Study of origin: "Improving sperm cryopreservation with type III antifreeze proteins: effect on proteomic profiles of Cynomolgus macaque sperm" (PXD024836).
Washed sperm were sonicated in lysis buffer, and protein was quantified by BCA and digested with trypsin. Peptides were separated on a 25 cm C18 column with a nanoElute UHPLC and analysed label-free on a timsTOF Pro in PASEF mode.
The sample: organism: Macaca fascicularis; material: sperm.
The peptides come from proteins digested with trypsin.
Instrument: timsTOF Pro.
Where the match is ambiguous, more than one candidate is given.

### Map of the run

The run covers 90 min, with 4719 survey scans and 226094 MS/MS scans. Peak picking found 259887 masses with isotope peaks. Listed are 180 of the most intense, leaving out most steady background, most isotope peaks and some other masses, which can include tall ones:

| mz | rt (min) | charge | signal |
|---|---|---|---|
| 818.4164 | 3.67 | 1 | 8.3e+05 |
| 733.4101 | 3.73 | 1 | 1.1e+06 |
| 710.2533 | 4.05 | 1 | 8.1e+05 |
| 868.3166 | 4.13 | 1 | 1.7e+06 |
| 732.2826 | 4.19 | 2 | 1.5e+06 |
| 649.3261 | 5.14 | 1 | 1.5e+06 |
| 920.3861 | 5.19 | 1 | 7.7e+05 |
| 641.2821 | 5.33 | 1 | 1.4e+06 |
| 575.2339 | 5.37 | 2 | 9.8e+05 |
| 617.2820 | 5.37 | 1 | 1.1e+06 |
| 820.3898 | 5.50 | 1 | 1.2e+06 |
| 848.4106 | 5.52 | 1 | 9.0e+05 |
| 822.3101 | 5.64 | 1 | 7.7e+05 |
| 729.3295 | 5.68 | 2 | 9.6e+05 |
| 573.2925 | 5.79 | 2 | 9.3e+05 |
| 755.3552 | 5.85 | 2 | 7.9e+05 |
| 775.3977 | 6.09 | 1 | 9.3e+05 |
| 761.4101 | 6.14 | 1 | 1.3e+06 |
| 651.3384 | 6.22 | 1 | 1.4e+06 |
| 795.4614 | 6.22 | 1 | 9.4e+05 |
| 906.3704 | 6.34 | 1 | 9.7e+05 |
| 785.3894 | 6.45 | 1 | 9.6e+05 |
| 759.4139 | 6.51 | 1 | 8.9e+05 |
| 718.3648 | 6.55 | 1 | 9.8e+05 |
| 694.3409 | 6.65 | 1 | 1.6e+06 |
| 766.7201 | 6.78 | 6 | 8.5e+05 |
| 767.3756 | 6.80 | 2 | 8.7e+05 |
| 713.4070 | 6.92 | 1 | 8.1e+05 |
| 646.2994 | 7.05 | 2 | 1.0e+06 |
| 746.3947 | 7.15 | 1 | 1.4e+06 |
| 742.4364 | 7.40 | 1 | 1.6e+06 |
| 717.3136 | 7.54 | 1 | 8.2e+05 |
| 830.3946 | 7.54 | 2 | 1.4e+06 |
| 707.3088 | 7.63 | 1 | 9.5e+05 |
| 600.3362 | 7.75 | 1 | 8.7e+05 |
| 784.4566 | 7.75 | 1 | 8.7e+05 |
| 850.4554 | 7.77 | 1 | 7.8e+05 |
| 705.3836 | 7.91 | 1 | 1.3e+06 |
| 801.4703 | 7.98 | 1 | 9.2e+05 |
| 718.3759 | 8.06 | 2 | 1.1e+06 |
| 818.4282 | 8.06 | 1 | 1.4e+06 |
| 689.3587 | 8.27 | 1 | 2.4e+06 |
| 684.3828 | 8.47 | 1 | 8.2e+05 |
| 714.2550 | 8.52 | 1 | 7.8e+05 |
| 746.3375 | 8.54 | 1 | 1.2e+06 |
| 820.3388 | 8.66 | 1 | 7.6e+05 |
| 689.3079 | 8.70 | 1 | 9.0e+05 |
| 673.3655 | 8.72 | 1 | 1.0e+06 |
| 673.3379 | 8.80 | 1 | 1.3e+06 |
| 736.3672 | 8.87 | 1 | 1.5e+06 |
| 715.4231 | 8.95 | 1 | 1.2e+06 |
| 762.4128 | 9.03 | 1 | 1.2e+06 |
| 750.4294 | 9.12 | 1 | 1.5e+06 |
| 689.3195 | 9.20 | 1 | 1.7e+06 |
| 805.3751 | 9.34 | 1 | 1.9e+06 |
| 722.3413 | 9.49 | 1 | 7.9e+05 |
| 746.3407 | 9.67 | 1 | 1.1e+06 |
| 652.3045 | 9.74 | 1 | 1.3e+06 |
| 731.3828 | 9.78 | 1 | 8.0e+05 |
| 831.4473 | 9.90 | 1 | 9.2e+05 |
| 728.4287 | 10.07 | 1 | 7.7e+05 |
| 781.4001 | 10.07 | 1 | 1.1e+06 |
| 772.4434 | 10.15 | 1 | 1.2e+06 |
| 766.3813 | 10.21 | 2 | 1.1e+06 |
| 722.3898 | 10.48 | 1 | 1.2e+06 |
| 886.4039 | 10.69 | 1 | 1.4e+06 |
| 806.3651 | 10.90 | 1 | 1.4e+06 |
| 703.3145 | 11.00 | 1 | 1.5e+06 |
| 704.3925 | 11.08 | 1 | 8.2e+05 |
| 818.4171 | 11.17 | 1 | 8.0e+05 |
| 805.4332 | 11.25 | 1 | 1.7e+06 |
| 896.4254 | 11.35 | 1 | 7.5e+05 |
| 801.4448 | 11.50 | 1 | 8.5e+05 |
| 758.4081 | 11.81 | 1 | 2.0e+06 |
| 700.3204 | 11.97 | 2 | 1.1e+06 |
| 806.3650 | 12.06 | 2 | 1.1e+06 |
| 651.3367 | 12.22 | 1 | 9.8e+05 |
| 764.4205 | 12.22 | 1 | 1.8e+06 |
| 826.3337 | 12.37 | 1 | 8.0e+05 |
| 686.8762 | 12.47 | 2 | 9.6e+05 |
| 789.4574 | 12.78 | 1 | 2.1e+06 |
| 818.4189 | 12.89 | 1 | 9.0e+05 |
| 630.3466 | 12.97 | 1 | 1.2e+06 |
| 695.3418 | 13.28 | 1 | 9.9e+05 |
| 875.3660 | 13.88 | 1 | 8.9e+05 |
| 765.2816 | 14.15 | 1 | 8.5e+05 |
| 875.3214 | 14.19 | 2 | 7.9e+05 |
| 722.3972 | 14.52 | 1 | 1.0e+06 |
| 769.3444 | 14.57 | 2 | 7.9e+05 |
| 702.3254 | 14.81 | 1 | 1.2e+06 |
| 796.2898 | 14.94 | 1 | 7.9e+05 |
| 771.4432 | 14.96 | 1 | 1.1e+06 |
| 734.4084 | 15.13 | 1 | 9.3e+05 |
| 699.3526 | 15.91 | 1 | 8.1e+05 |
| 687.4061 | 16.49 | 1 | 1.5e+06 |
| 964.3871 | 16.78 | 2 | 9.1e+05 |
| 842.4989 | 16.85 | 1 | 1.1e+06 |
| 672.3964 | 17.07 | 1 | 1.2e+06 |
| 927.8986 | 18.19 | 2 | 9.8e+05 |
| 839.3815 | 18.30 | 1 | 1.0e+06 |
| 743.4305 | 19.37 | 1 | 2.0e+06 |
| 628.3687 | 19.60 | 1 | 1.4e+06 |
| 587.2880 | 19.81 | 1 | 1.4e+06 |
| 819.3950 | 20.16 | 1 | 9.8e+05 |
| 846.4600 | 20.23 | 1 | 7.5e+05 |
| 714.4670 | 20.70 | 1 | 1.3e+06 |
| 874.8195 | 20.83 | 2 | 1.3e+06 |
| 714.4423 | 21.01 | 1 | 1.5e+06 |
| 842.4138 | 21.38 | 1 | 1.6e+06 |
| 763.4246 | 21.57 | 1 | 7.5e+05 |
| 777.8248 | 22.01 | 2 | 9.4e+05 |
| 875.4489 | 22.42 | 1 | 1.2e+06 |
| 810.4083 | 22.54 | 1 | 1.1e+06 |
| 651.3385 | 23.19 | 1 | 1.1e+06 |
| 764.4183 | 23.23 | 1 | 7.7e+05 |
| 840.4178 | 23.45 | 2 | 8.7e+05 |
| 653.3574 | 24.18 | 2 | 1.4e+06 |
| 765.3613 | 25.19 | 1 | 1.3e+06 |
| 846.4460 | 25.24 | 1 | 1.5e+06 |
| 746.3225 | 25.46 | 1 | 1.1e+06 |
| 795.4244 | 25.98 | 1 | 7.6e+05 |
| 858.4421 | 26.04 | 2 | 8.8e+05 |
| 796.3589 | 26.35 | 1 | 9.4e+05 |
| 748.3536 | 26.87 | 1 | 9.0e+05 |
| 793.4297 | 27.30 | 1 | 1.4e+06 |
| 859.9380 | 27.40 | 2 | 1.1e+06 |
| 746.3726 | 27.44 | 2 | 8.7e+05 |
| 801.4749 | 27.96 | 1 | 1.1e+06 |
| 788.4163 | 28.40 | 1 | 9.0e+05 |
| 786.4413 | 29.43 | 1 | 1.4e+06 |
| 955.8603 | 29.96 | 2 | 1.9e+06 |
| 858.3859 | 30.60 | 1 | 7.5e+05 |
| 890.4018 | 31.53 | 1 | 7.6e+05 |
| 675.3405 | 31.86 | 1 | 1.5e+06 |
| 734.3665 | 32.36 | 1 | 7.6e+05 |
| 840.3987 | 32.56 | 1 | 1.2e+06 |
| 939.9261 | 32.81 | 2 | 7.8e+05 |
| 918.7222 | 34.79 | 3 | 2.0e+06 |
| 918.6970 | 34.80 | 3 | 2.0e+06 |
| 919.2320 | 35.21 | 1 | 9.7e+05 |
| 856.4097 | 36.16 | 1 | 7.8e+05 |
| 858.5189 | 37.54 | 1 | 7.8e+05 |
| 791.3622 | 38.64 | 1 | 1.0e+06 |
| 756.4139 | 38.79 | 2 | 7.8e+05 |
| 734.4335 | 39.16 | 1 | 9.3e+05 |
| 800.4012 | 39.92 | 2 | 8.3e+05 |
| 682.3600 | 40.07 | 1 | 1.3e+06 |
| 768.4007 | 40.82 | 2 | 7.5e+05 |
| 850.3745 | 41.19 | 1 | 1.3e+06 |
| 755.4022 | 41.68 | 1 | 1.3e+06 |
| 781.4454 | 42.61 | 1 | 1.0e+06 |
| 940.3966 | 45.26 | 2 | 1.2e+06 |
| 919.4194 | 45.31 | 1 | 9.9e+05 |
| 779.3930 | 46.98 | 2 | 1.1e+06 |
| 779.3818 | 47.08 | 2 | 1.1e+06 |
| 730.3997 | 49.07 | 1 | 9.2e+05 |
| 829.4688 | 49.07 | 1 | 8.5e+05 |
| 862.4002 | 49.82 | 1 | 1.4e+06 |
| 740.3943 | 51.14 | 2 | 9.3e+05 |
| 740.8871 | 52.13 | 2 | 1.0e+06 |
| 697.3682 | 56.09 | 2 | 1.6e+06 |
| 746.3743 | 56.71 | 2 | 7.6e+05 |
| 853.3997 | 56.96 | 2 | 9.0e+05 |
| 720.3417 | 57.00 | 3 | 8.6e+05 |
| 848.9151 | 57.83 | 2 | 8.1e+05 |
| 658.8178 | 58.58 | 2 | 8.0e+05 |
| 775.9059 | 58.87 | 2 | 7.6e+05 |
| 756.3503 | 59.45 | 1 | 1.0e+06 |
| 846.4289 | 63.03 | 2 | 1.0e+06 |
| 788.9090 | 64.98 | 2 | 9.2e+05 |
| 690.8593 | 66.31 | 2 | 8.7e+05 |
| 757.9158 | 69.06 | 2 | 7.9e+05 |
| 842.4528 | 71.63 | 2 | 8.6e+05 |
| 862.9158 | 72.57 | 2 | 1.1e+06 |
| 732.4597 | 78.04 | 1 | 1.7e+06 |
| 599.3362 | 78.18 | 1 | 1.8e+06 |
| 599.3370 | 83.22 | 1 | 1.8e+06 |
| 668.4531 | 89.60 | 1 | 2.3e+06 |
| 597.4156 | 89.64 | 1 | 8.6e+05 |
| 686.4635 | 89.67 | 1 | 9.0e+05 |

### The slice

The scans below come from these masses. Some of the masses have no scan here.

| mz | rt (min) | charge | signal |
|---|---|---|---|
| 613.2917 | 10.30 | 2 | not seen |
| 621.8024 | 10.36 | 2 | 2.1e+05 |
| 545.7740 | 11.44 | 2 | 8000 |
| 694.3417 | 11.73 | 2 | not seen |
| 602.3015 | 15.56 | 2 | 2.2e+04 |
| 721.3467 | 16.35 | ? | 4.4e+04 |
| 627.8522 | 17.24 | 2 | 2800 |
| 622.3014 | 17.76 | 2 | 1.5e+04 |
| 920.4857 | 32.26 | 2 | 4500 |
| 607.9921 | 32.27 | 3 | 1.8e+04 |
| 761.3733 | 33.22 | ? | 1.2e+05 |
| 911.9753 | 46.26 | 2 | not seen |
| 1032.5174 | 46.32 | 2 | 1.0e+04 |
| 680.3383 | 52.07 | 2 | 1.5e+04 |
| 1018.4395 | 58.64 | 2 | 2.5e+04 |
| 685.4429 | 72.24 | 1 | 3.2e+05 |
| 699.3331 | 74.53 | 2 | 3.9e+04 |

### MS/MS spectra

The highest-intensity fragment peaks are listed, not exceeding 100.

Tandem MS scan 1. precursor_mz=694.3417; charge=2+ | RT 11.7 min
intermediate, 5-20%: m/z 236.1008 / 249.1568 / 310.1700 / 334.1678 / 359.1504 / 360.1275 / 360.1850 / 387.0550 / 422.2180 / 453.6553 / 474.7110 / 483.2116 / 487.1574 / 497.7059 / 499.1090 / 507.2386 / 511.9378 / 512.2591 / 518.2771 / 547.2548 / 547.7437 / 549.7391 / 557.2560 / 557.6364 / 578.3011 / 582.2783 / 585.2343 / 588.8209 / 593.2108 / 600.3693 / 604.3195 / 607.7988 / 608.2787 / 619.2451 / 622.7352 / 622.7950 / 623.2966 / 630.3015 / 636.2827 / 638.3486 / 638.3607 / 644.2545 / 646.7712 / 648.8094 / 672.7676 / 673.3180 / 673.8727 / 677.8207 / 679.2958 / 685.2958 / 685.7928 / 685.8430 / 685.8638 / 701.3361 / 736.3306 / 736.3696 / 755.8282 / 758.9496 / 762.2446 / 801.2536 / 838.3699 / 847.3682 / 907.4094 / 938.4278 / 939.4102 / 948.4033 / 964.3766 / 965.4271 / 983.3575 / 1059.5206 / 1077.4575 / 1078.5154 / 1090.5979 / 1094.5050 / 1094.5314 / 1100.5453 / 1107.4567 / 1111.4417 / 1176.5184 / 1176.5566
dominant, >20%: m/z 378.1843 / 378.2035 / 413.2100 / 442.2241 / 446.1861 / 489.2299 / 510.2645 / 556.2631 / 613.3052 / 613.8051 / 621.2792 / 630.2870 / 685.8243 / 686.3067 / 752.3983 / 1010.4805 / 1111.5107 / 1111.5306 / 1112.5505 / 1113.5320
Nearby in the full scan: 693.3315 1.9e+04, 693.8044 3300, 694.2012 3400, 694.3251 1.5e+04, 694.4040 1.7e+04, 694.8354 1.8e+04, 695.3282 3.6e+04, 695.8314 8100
Fragment assignments: 413.2100 -> y3; 510.2645 -> y4; 638.3607 -> y5; 752.3983 -> y6; 1010.4805 -> y8; 1111.5306 -> y9; 556.2631 -> y9^2; 378.2035 -> b3; 507.2386 -> b4; 636.2827 -> b5; 621.2792 -> b10^2; 1094.5050 -> y9-NH3; 547.2548 -> y9-H2O^2; 360.1850 -> b3-H2O; 489.2299 -> b4-H2O; 1094.5314 -> b9-H2O; 249.1568 -> a2; 685.8243 -> parent-NH3^2
Peptide: YITEENKPHEK 0.99

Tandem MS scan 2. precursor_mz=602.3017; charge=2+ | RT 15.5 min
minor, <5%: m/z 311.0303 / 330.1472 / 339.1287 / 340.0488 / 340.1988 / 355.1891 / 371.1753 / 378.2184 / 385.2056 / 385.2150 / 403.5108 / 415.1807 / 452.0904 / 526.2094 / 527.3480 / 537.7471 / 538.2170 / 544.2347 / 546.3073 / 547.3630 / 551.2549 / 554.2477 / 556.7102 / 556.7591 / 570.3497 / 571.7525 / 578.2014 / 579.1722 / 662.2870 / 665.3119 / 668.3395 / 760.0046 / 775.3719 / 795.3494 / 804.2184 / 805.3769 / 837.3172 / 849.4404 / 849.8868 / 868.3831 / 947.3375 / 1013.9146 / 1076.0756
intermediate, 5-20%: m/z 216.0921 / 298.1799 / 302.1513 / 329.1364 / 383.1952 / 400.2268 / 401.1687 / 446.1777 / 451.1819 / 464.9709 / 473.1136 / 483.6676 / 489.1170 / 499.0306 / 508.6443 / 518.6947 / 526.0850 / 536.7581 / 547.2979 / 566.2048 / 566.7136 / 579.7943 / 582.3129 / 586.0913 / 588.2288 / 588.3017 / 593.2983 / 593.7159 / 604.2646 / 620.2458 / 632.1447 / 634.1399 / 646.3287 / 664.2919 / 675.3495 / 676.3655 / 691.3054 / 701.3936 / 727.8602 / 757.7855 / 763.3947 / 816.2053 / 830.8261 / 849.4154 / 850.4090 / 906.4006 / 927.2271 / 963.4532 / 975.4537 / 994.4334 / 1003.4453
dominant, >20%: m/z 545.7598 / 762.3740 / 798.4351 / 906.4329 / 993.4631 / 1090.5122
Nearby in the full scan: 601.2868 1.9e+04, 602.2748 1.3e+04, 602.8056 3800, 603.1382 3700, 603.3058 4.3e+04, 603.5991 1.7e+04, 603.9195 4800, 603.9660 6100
Fragment assignments: 400.2268 -> y3; 547.2979 -> y4; 675.3495 -> y5; 762.3740 -> y6; 849.4154 -> y7; 906.4329 -> y8; 993.4631 -> y9; 1090.5122 -> y10; 545.7598 -> y10^2; 355.1891 -> b4; 383.1952 -> y3-NH3; 975.4537 -> y9-H2O; 536.7581 -> y10-H2O^2; 593.2983 -> parent-H2O^2
Peptide: LPSGSSQFPQR 0.99

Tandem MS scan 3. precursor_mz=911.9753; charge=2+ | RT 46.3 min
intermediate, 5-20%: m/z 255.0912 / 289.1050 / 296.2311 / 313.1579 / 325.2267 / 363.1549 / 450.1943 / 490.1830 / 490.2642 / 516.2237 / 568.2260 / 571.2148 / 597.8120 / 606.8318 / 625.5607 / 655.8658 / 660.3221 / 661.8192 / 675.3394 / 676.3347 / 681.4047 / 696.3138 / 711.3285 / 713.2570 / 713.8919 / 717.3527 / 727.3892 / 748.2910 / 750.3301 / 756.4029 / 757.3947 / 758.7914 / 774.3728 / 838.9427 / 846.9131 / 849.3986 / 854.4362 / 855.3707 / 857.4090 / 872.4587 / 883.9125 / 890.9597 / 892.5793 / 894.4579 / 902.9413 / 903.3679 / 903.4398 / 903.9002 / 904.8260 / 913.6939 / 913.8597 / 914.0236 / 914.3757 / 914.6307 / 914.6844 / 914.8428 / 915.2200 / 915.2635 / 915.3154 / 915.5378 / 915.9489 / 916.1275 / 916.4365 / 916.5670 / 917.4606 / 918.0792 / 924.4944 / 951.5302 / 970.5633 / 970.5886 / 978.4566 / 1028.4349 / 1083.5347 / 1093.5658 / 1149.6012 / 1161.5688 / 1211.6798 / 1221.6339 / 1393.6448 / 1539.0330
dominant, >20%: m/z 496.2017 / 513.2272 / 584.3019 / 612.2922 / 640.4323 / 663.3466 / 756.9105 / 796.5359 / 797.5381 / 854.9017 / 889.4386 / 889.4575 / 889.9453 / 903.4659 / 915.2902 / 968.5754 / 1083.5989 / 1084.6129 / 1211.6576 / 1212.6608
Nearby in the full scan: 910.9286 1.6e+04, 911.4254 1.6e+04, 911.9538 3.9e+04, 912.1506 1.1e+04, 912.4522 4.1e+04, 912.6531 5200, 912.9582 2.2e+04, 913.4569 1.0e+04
Fragment assignments: 640.4323 -> y6; 796.5359 -> y7; 968.5754 -> y9; 1083.5989 -> y10; 1211.6798 -> y11; 655.8658 -> y12^2; 756.4029 -> y14^2; 513.2272 -> b5; 612.2922 -> b6; 855.3707 -> b8; 1393.6448 -> b13; 838.9427 -> b16^2; 597.8120 -> y11-NH3^2; 496.2017 -> b5-NH3; 903.4659 -> parent-NH3^2; 797.5381 -> y7+i
Peptide: (-17.03)-QLSSNVQDGDRPLGILK 0.99

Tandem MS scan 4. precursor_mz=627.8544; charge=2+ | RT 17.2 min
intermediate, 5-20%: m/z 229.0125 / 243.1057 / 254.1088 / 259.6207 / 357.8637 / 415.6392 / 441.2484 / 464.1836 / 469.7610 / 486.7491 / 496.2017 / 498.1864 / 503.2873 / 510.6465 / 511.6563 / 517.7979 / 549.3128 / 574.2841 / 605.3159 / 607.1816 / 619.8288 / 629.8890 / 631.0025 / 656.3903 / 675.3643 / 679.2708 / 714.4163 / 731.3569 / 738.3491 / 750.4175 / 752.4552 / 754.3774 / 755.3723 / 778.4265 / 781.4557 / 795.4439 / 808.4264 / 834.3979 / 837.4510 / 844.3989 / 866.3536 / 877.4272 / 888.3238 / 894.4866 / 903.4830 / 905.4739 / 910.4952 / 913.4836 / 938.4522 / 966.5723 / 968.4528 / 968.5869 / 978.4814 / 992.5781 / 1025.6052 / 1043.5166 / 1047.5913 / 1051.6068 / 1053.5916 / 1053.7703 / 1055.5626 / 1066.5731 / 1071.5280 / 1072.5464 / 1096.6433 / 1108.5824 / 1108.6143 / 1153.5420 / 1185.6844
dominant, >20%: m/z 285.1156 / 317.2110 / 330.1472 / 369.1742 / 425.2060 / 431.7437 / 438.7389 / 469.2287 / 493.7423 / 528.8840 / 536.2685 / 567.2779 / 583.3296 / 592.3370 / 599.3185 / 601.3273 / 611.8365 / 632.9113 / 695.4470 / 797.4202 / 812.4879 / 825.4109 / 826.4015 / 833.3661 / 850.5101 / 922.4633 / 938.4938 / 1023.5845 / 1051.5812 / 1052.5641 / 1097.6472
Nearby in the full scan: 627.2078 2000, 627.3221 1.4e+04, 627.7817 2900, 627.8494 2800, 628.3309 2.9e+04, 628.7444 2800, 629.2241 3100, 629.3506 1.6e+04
Fragment assignments: 317.2110 -> y3; 656.3903 -> y6; 812.4879 -> y7; 1096.6433 -> y10; 592.3370 -> y11^2; 599.3185 -> b6; 825.4109 -> b8; 938.4938 -> b9; 1051.5812 -> b10; 1108.6143 -> b11; 583.3296 -> y11-H2O^2; 425.2060 -> b5-H2O; 797.4202 -> a8; 910.4952 -> a9; 1023.5845 -> a10
Peptide: ASNGLRPEILGK 0.99

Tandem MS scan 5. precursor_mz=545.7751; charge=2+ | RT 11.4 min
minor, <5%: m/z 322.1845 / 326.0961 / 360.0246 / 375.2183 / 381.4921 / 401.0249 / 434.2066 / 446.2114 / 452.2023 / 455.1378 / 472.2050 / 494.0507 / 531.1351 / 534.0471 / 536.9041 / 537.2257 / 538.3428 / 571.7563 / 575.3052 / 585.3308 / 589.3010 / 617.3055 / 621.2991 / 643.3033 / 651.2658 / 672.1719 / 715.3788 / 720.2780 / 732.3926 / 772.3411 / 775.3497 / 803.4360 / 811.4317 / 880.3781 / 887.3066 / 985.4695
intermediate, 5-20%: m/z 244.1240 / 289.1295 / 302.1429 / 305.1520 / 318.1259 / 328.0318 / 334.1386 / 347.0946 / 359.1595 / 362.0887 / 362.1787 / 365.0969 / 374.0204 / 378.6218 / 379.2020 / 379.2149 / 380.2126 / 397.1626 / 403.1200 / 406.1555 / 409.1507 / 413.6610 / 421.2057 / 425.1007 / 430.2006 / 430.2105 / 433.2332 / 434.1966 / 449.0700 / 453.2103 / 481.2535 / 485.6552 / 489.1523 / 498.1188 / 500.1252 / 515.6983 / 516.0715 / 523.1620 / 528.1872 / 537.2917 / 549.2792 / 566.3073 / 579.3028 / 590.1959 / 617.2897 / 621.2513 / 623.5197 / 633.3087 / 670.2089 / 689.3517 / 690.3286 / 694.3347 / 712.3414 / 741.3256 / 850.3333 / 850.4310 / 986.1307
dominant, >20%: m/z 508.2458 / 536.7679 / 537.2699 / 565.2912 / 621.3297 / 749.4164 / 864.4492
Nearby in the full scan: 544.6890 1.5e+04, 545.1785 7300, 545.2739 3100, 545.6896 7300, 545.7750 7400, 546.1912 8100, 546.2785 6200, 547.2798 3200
Fragment assignments: 322.1845 -> y2; 379.2020 -> y3; 508.2458 -> y4; 621.3297 -> y5; 749.4164 -> y6; 375.2183 -> y6^2; 864.4492 -> y7; 481.2535 -> y8^2; 712.3414 -> b6; 362.1787 -> y3-NH3; 732.3926 -> y6-NH3; 565.2912 -> b5-H2O; 694.3347 -> b6-H2O; 536.7679 -> parent-H2O^2; 334.1386 -> internal EGF
Peptide: EPDKIEGFR 0.99

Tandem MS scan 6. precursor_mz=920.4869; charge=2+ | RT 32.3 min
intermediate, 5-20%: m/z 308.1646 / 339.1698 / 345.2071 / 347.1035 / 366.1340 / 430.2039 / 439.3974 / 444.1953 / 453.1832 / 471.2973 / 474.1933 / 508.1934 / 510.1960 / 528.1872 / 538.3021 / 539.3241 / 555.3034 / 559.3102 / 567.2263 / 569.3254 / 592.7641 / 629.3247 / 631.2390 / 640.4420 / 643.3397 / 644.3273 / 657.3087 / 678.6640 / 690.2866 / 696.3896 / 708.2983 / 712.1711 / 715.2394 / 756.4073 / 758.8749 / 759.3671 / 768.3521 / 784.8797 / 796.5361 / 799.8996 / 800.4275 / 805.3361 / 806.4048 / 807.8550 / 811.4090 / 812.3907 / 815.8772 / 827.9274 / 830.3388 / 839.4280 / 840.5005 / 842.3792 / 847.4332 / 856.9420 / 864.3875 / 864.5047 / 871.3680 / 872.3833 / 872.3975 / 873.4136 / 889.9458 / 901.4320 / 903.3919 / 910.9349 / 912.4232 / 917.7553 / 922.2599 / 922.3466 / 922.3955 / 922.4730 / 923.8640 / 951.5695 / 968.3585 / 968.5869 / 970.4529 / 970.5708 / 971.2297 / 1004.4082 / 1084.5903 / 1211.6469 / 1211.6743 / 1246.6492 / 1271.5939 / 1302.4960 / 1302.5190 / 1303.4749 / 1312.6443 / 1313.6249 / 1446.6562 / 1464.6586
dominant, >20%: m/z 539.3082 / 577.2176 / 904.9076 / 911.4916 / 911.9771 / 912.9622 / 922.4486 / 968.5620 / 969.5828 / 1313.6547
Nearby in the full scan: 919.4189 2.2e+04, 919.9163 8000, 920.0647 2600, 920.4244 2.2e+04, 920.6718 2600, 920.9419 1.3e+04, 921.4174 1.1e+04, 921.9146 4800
Against scan 3, the neutral mass is about 17.02 Da heavier. The peaks in common include scan 3's y6, y7, y9, y11 and y14^2. Moved by the same mass: that scan's b6 to 629.3247, b8 to 872.3975.
Fragment assignments: 640.4420 -> y6; 796.5361 -> y7; 968.5869 -> y9; 1211.6743 -> y11; 756.4073 -> y14^2; 629.3247 -> b6; 872.3975 -> b8; 847.4332 -> b16^2; 951.5695 -> y9-NH3; 911.4916 -> parent-H2O^2; 911.9771 -> parent-NH3^2
Peptide: QLSSNVQDGDRPLGILK 0.90

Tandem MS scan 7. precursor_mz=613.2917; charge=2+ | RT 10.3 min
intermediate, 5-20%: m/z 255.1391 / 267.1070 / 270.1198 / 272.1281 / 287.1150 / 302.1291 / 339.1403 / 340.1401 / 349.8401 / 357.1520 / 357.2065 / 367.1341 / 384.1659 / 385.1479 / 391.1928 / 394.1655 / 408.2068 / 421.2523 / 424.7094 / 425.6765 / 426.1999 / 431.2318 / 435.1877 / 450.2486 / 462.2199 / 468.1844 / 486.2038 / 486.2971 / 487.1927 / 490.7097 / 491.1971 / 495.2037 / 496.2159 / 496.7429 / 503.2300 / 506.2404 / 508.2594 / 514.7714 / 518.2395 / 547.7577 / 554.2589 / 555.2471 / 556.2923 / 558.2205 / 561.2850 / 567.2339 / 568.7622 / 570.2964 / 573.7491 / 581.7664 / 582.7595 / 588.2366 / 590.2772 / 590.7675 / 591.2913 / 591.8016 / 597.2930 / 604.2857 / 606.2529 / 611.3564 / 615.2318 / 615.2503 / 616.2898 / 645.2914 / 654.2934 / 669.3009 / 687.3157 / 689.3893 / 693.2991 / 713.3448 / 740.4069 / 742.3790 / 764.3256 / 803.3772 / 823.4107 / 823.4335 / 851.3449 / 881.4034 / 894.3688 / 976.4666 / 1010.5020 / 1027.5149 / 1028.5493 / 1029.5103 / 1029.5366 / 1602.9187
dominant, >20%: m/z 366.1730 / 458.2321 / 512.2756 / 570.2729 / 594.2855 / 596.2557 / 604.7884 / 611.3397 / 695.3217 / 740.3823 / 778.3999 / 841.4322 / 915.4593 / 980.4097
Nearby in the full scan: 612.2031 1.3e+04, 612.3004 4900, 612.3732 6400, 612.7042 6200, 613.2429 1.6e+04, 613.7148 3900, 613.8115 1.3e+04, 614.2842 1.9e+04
Fragment assignments: 512.2756 -> y4; 611.3564 -> y5; 740.3823 -> y6; 841.4322 -> y7; 1027.5149 -> y8; 385.1479 -> b3; 486.2038 -> b4; 615.2318 -> b5; 980.4097 -> b8; 490.7097 -> b8^2; 357.2065 -> y3-H2O; 823.4335 -> y7-H2O; 1010.5020 -> y8-NH3; 367.1341 -> b3-H2O; 468.1844 -> b4-H2O; 357.1520 -> a3; 604.2857 -> parent-H2O^2; 604.7884 -> parent-NH3^2; 366.1730 -> internal EVH
Peptide: N(-17.03)TWTEVHEVK 0.75

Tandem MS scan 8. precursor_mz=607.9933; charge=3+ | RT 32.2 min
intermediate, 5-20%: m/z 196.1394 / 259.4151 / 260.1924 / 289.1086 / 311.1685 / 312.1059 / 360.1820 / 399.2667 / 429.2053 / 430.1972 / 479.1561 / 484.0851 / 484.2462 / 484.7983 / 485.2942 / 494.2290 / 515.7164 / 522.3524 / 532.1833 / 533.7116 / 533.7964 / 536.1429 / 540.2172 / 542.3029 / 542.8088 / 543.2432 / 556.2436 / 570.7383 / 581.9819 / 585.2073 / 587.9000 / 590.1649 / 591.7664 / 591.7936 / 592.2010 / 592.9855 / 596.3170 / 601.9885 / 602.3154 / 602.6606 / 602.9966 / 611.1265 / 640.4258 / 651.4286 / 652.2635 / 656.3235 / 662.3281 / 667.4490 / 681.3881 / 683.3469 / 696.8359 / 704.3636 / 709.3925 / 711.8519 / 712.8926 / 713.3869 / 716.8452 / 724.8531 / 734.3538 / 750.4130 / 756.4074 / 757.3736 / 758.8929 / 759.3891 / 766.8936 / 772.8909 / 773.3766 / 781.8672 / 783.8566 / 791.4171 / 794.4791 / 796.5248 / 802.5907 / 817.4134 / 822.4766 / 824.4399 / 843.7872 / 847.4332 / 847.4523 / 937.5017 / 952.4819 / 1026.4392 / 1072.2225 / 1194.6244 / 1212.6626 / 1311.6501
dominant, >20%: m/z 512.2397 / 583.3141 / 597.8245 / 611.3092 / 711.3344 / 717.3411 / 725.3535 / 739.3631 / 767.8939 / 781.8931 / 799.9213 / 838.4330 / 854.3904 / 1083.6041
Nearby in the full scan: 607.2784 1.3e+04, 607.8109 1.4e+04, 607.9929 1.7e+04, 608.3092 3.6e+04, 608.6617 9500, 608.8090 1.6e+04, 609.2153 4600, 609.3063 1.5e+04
Fragment assignments: 260.1924 -> y2; 640.4258 -> y6; 796.5248 -> y7; 484.7983 -> y9^2; 1083.6041 -> y10; 542.3029 -> y10^2; 712.8926 -> y13^2; 756.4074 -> y14^2; 847.4523 -> y16^2; 311.1685 -> b3; 512.2397 -> b5; 611.3092 -> b6; 739.3631 -> b7; 854.3904 -> b8; 1026.4392 -> b10; 591.7664 -> b11^2; 696.8359 -> b13^2; 725.3535 -> b14^2; 781.8931 -> b15^2; 838.4330 -> b16^2; 533.7964 -> y10-NH3^2; 1194.6244 -> y11-NH3; 597.8245 -> y11-NH3^2; 704.3636 -> y13-NH3^2; 494.2290 -> b5-H2O; 716.8452 -> b14-NH3^2; 772.8909 -> b15-H2O^2; 773.3766 -> b15-NH3^2; 484.2462 -> a5; 583.3141 -> a6; 601.9885 -> parent-H2O^3; 602.3154 -> parent-NH3^3; 429.2053 -> internal SNVQ; 542.8088 -> y10^2+i; 717.3411 -> b14-NH3^2+i
Peptide: QLS(-18.01)SNVQDGDRPLGILK 0.45

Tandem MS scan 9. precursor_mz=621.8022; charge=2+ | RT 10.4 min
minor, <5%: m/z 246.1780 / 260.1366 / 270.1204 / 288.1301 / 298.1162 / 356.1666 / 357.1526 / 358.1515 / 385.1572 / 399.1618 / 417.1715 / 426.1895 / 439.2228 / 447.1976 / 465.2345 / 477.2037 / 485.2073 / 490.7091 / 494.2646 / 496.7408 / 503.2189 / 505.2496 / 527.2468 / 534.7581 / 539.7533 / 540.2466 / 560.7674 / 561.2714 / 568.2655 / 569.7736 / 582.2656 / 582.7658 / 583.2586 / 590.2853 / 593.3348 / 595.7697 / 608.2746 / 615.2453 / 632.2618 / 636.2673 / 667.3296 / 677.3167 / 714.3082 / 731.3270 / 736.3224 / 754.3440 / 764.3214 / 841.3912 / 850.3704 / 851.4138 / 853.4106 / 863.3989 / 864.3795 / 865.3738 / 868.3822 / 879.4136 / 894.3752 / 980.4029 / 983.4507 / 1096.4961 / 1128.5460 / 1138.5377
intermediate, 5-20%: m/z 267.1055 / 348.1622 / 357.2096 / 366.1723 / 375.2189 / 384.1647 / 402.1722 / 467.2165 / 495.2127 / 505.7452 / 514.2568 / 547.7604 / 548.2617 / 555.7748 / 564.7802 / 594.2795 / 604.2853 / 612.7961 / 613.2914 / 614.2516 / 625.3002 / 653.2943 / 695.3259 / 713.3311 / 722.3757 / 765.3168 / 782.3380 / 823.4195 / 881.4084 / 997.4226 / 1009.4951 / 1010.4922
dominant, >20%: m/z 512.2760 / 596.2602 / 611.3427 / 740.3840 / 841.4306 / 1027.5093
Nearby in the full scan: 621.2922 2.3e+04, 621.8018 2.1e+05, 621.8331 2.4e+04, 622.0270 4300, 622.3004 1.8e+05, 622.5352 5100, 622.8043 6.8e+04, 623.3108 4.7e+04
Fragment assignments: 246.1780 -> y2; 375.2189 -> y3; 512.2760 -> y4; 611.3427 -> y5; 740.3840 -> y6; 841.4306 -> y7; 1027.5093 -> y8; 514.2568 -> y8^2; 1128.5460 -> y9; 564.7802 -> y9^2; 402.1722 -> b3; 503.2189 -> b4; 632.2618 -> b5; 731.3270 -> b6; 868.3822 -> b7; 997.4226 -> b8; 1096.4961 -> b9; 357.2096 -> y3-H2O; 494.2646 -> y4-H2O; 593.3348 -> y5-H2O; 722.3757 -> y6-H2O; 823.4195 -> y7-H2O; 1009.4951 -> y8-H2O; 505.2496 -> y8-H2O^2; 505.7452 -> y8-NH3^2; 555.7748 -> y9-H2O^2; 384.1647 -> b3-H2O; 485.2073 -> b4-H2O; 614.2516 -> b5-H2O; 850.3704 -> b7-H2O; 980.4029 -> b8-NH3; 612.7961 -> parent-H2O^2; 613.2914 -> parent-NH3^2; 260.1366 -> internal TW-CO; 267.1055 -> internal HE; 270.1204 -> internal TW-H2O; 288.1301 -> internal TW; 348.1622 -> internal EVH-H2O; 366.1723 -> internal EVH; 399.1618 -> internal WTE-H2O; 417.1715 -> internal WTE; 467.2165 -> internal TEVH; 495.2127 -> internal EVHE
Peptide: NTWTEVHEVK 0.99

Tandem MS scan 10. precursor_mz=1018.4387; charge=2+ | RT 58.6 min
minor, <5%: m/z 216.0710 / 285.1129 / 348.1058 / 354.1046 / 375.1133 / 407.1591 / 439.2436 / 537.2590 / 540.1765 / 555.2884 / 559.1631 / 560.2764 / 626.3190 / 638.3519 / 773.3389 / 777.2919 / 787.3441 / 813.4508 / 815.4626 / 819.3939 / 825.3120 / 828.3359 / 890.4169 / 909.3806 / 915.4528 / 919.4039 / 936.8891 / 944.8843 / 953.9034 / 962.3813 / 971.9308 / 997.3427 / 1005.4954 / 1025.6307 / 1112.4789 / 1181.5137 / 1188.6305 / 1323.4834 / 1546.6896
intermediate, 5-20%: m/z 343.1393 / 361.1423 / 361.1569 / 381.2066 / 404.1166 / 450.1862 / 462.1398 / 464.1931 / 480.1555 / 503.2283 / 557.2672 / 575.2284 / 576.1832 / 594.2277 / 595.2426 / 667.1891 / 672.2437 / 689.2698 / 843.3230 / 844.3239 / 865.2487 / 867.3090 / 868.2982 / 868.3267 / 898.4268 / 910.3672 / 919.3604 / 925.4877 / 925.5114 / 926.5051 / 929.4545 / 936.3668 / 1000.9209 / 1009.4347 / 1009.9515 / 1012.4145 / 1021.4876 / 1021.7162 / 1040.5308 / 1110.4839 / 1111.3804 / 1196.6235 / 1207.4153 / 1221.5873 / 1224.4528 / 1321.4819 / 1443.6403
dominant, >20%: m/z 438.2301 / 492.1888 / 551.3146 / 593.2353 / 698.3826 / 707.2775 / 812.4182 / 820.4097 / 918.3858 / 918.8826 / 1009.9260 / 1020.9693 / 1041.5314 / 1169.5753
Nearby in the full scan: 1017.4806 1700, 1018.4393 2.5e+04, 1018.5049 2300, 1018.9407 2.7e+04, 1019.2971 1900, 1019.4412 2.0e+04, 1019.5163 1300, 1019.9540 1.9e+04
Fragment assignments: 381.2066 -> y3; 438.2301 -> y4; 551.3146 -> y5; 698.3826 -> y6; 812.4182 -> y7; 925.5114 -> y8; 1040.5308 -> y9; 1169.5753 -> y10; 1443.6403 -> y12; 918.3858 -> y15^2; 361.1569 -> b3; 492.1888 -> b4; 593.2353 -> b5; 707.2775 -> b6; 867.3090 -> b7; 1111.3804 -> b9; 1224.4528 -> b10; 909.3806 -> y15-H2O^2; 343.1393 -> b3-H2O; 575.2284 -> b5-H2O; 689.2698 -> b6-H2O; 1207.4153 -> b10-NH3; 1321.4819 -> b11-NH3; 464.1931 -> a4; 1009.4347 -> parent-H2O^2; 1009.9260 -> parent-NH3^2; 404.1166 -> internal NC(+57.02)E; 480.1555 -> internal SC(+57.02)MT; 918.8826 -> y15^2+i
Peptide: LSC(+57.02)MTNC(+57.02)EDINFLGFSK 0.99

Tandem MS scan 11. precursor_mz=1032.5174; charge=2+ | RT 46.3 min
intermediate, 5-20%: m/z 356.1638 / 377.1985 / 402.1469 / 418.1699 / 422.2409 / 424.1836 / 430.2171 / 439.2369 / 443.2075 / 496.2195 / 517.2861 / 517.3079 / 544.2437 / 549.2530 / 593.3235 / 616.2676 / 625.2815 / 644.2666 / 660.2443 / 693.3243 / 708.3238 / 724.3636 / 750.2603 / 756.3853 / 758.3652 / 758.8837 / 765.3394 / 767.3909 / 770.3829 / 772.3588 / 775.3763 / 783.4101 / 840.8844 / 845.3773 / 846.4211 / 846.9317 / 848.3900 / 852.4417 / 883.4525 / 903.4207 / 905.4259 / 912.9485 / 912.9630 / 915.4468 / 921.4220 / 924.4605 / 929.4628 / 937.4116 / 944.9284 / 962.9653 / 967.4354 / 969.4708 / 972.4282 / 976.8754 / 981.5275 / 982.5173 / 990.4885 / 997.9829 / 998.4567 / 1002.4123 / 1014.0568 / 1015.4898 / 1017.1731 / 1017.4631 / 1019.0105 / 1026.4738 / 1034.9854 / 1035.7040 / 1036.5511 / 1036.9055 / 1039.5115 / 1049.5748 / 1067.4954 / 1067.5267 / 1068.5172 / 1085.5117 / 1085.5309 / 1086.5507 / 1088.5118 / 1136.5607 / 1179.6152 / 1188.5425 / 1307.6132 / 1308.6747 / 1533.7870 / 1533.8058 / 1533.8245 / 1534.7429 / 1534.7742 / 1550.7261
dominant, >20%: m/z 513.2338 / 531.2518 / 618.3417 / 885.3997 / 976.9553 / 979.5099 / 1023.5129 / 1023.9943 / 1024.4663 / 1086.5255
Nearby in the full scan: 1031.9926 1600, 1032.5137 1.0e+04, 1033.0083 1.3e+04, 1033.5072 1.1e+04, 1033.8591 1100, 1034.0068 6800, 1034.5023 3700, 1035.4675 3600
Fragment assignments: 517.3079 -> y4; 618.3417 -> y5; 979.5099 -> y8; 1179.6152 -> y10; 1308.6747 -> y11; 1533.7870 -> y13; 767.3909 -> y13^2; 846.4211 -> y15^2; 430.2171 -> b4; 531.2518 -> b5; 756.3853 -> b7; 885.3997 -> b8; 972.4282 -> b9; 1085.5309 -> b10; 758.8837 -> y13-NH3^2; 903.4207 -> y16-NH3^2; 356.1638 -> b3-NH3; 513.2338 -> b5-H2O; 1067.5267 -> b10-H2O; 1068.5172 -> b10-NH3; 1023.5129 -> parent-H2O^2; 1023.9943 -> parent-NH3^2; 418.1699 -> internal QMGT
Peptide: LQMGTPQESLPTYTQTLR 0.90

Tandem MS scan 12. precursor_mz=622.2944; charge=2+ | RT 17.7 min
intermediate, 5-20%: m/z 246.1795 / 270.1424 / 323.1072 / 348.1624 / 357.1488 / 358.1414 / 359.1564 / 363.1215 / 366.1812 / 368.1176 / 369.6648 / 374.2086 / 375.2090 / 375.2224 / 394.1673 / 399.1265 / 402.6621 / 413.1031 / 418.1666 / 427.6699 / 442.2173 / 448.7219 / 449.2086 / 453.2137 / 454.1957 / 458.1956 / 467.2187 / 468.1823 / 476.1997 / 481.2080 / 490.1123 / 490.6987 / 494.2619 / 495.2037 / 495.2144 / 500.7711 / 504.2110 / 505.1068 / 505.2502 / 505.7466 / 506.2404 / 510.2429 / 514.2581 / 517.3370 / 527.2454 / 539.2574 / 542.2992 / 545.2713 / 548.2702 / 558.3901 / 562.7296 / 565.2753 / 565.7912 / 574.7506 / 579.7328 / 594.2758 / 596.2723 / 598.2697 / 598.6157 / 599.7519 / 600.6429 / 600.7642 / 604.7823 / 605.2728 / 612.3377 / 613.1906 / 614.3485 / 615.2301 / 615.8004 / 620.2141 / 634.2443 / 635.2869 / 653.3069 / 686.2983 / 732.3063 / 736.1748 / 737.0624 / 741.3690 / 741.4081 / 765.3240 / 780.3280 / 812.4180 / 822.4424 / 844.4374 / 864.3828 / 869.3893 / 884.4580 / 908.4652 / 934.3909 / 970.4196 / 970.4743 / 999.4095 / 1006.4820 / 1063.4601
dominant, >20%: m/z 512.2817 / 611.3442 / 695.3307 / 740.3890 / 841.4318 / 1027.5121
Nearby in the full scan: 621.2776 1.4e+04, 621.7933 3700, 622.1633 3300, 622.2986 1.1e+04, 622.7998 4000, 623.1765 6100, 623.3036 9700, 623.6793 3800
Relative to scan 9, the neutral mass is about 0.98 Da heavier. Recurring here: scan 9's y2, y3, y4, y5, y6, y7, y8 and y8^2. Shifted by that mass: that scan's b4 to 504.2110, b6 to 732.3063.
Fragment assignments: 246.1795 -> y2; 375.2224 -> y3; 512.2817 -> y4; 611.3442 -> y5; 740.3890 -> y6; 841.4318 -> y7; 1027.5121 -> y8; 514.2581 -> y8^2; 504.2110 -> b4; 732.3063 -> b6; 869.3893 -> b7; 494.2619 -> y4-H2O; 505.2502 -> y8-H2O^2; 505.7466 -> y8-NH3^2; 615.2301 -> b5-H2O; 490.6987 -> b8-H2O^2; 467.2187 -> internal TEVH; 495.2144 -> internal EVHE
Peptide: N(+0.98)TWTEVHEVK 0.80

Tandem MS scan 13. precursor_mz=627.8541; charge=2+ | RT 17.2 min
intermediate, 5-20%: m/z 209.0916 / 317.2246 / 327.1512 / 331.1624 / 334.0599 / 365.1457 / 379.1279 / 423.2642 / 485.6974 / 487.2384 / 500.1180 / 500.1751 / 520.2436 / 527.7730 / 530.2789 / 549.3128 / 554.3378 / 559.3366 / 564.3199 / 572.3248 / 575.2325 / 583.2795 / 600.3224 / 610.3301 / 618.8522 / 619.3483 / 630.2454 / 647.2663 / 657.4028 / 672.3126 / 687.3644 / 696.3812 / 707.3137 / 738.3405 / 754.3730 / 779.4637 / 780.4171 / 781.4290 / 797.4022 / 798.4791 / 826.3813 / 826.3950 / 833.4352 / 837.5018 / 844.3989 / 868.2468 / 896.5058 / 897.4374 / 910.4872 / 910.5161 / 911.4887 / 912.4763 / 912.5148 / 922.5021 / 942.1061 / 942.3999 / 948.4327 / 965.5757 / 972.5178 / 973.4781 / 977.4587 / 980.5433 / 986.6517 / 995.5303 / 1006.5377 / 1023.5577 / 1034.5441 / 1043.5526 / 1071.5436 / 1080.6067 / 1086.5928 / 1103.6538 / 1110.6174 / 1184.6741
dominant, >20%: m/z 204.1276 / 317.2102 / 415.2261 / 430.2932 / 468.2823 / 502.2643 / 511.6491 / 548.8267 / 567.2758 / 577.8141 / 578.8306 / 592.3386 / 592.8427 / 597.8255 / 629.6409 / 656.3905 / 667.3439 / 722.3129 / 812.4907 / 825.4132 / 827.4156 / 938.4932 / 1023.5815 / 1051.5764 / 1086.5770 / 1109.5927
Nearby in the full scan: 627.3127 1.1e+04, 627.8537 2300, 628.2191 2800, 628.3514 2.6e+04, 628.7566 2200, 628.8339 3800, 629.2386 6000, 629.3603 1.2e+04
The same precursor as scan 4 and at about the same time. Recurring here: scan 4's b8, b9, b10, y3, y6, y7 and y11^2.
Fragment assignments: 317.2102 -> y3; 430.2932 -> y4; 559.3366 -> y5; 656.3905 -> y6; 812.4907 -> y7; 548.8267 -> y10^2; 592.3386 -> y11^2; 696.3812 -> b7; 825.4132 -> b8; 938.4932 -> b9; 1051.5764 -> b10; 965.5757 -> y9-NH3; 1034.5441 -> b10-NH3; 1023.5815 -> a10; 618.8522 -> parent-H2O^2; 619.3483 -> parent-NH3^2; 592.8427 -> y11^2+i
Peptide: ASNGLRPEILGK 0.99

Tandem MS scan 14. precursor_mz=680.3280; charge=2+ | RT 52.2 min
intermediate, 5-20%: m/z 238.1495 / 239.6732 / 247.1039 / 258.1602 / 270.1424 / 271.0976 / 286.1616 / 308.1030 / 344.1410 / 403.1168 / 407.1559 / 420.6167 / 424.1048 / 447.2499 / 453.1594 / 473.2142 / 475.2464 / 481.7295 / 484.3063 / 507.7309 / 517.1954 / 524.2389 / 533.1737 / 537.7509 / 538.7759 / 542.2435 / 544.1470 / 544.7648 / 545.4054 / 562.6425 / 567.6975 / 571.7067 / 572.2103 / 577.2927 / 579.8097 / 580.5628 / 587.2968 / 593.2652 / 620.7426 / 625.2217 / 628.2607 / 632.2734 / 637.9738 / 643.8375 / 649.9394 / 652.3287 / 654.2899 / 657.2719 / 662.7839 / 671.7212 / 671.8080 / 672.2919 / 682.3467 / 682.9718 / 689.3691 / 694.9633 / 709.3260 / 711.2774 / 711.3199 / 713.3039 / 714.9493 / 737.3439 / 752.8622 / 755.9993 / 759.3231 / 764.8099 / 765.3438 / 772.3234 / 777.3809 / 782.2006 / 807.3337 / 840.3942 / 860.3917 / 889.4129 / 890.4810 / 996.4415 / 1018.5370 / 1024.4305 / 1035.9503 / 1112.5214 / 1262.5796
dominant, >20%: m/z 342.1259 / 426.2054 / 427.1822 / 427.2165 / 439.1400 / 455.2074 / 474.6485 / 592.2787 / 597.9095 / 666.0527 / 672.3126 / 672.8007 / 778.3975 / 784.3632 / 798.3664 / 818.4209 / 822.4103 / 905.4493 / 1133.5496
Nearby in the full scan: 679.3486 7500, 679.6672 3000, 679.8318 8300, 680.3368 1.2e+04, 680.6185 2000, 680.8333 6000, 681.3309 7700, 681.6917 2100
Fragment assignments: 447.2499 -> y4; 689.3691 -> y6; 818.4209 -> y7; 905.4493 -> y8; 1018.5370 -> y9; 1133.5496 -> y10; 1262.5796 -> y11; 342.1259 -> b3; 455.2074 -> b4; 542.2435 -> b5; 784.3632 -> b7; 524.2389 -> b5-H2O; 996.4415 -> b9-H2O; 427.2165 -> a4; 671.8080 -> parent-NH3^2; 672.3126 -> parent-NH3^2+i
Peptide: PEDISELETAQK 0.99

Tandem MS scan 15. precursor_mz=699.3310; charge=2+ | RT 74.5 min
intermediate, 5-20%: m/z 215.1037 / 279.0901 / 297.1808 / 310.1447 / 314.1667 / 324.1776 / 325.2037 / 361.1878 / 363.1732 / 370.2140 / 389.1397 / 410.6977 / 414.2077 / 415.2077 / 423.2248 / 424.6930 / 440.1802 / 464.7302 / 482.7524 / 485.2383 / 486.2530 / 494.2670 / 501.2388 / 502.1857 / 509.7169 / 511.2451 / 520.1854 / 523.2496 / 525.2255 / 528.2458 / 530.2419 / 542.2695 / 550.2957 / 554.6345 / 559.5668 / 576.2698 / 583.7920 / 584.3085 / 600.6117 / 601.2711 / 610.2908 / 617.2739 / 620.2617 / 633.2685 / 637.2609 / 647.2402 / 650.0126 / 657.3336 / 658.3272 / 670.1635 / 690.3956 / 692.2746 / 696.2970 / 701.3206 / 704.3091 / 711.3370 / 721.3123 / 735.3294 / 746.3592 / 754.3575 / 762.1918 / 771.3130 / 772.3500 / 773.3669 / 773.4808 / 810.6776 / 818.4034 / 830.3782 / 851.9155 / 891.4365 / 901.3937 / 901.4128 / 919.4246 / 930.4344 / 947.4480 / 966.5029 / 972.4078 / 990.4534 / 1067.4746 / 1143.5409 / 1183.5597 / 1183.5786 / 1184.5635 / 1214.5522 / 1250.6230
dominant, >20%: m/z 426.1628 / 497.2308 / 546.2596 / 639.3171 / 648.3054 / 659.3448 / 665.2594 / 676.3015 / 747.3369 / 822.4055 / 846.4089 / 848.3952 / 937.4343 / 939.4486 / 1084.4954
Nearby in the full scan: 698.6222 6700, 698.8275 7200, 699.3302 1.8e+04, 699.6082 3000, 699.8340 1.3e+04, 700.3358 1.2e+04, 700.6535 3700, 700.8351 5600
Fragment assignments: 546.2596 -> y5; 659.3448 -> y6; 822.4055 -> y7; 937.4343 -> y8; 1084.4954 -> y9; 1183.5786 -> y10; 215.1037 -> b2; 314.1667 -> b3; 576.2698 -> b5; 528.2458 -> y5-H2O; 919.4246 -> y8-H2O; 721.3123 -> b6-H2O; 1143.5409 -> b10-H2O; 1214.5522 -> b11-H2O; 414.2077 -> internal YLH; 426.1628 -> internal FDY; 525.2255 -> internal VFDY
Peptide: DVVFDYLHATAF 0.99

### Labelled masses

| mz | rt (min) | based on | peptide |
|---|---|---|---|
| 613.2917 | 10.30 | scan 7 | N(-17.03)TWTEVHEVK (uncertain) |
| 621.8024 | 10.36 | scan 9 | NTWTEVHEVK |
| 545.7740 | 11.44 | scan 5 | EPDKIEGFR |
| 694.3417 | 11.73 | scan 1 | YITEENKPHEK |
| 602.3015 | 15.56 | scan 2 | LPSGSSQFPQR |
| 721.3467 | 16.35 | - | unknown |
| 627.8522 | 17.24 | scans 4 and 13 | ASNGLRPEILGK |
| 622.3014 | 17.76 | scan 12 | N(+0.98)TWTEVHEVK (uncertain) |
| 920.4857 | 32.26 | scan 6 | QLSSNVQDGDRPLGILK |
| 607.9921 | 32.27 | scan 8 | QLS(-18.01)SNVQDGDRPLGILK (only a guess) |
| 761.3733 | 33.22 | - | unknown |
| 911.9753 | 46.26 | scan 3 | (-17.03)-QLSSNVQDGDRPLGILK |
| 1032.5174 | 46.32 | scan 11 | LQMGTPQESLPTYTQTLR |
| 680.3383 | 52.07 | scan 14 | PEDISELETAQK |
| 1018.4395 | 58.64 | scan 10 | LSC(+57.02)MTNC(+57.02)EDINFLGFSK |
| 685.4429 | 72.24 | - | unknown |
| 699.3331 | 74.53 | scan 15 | DVVFDYLHATAF |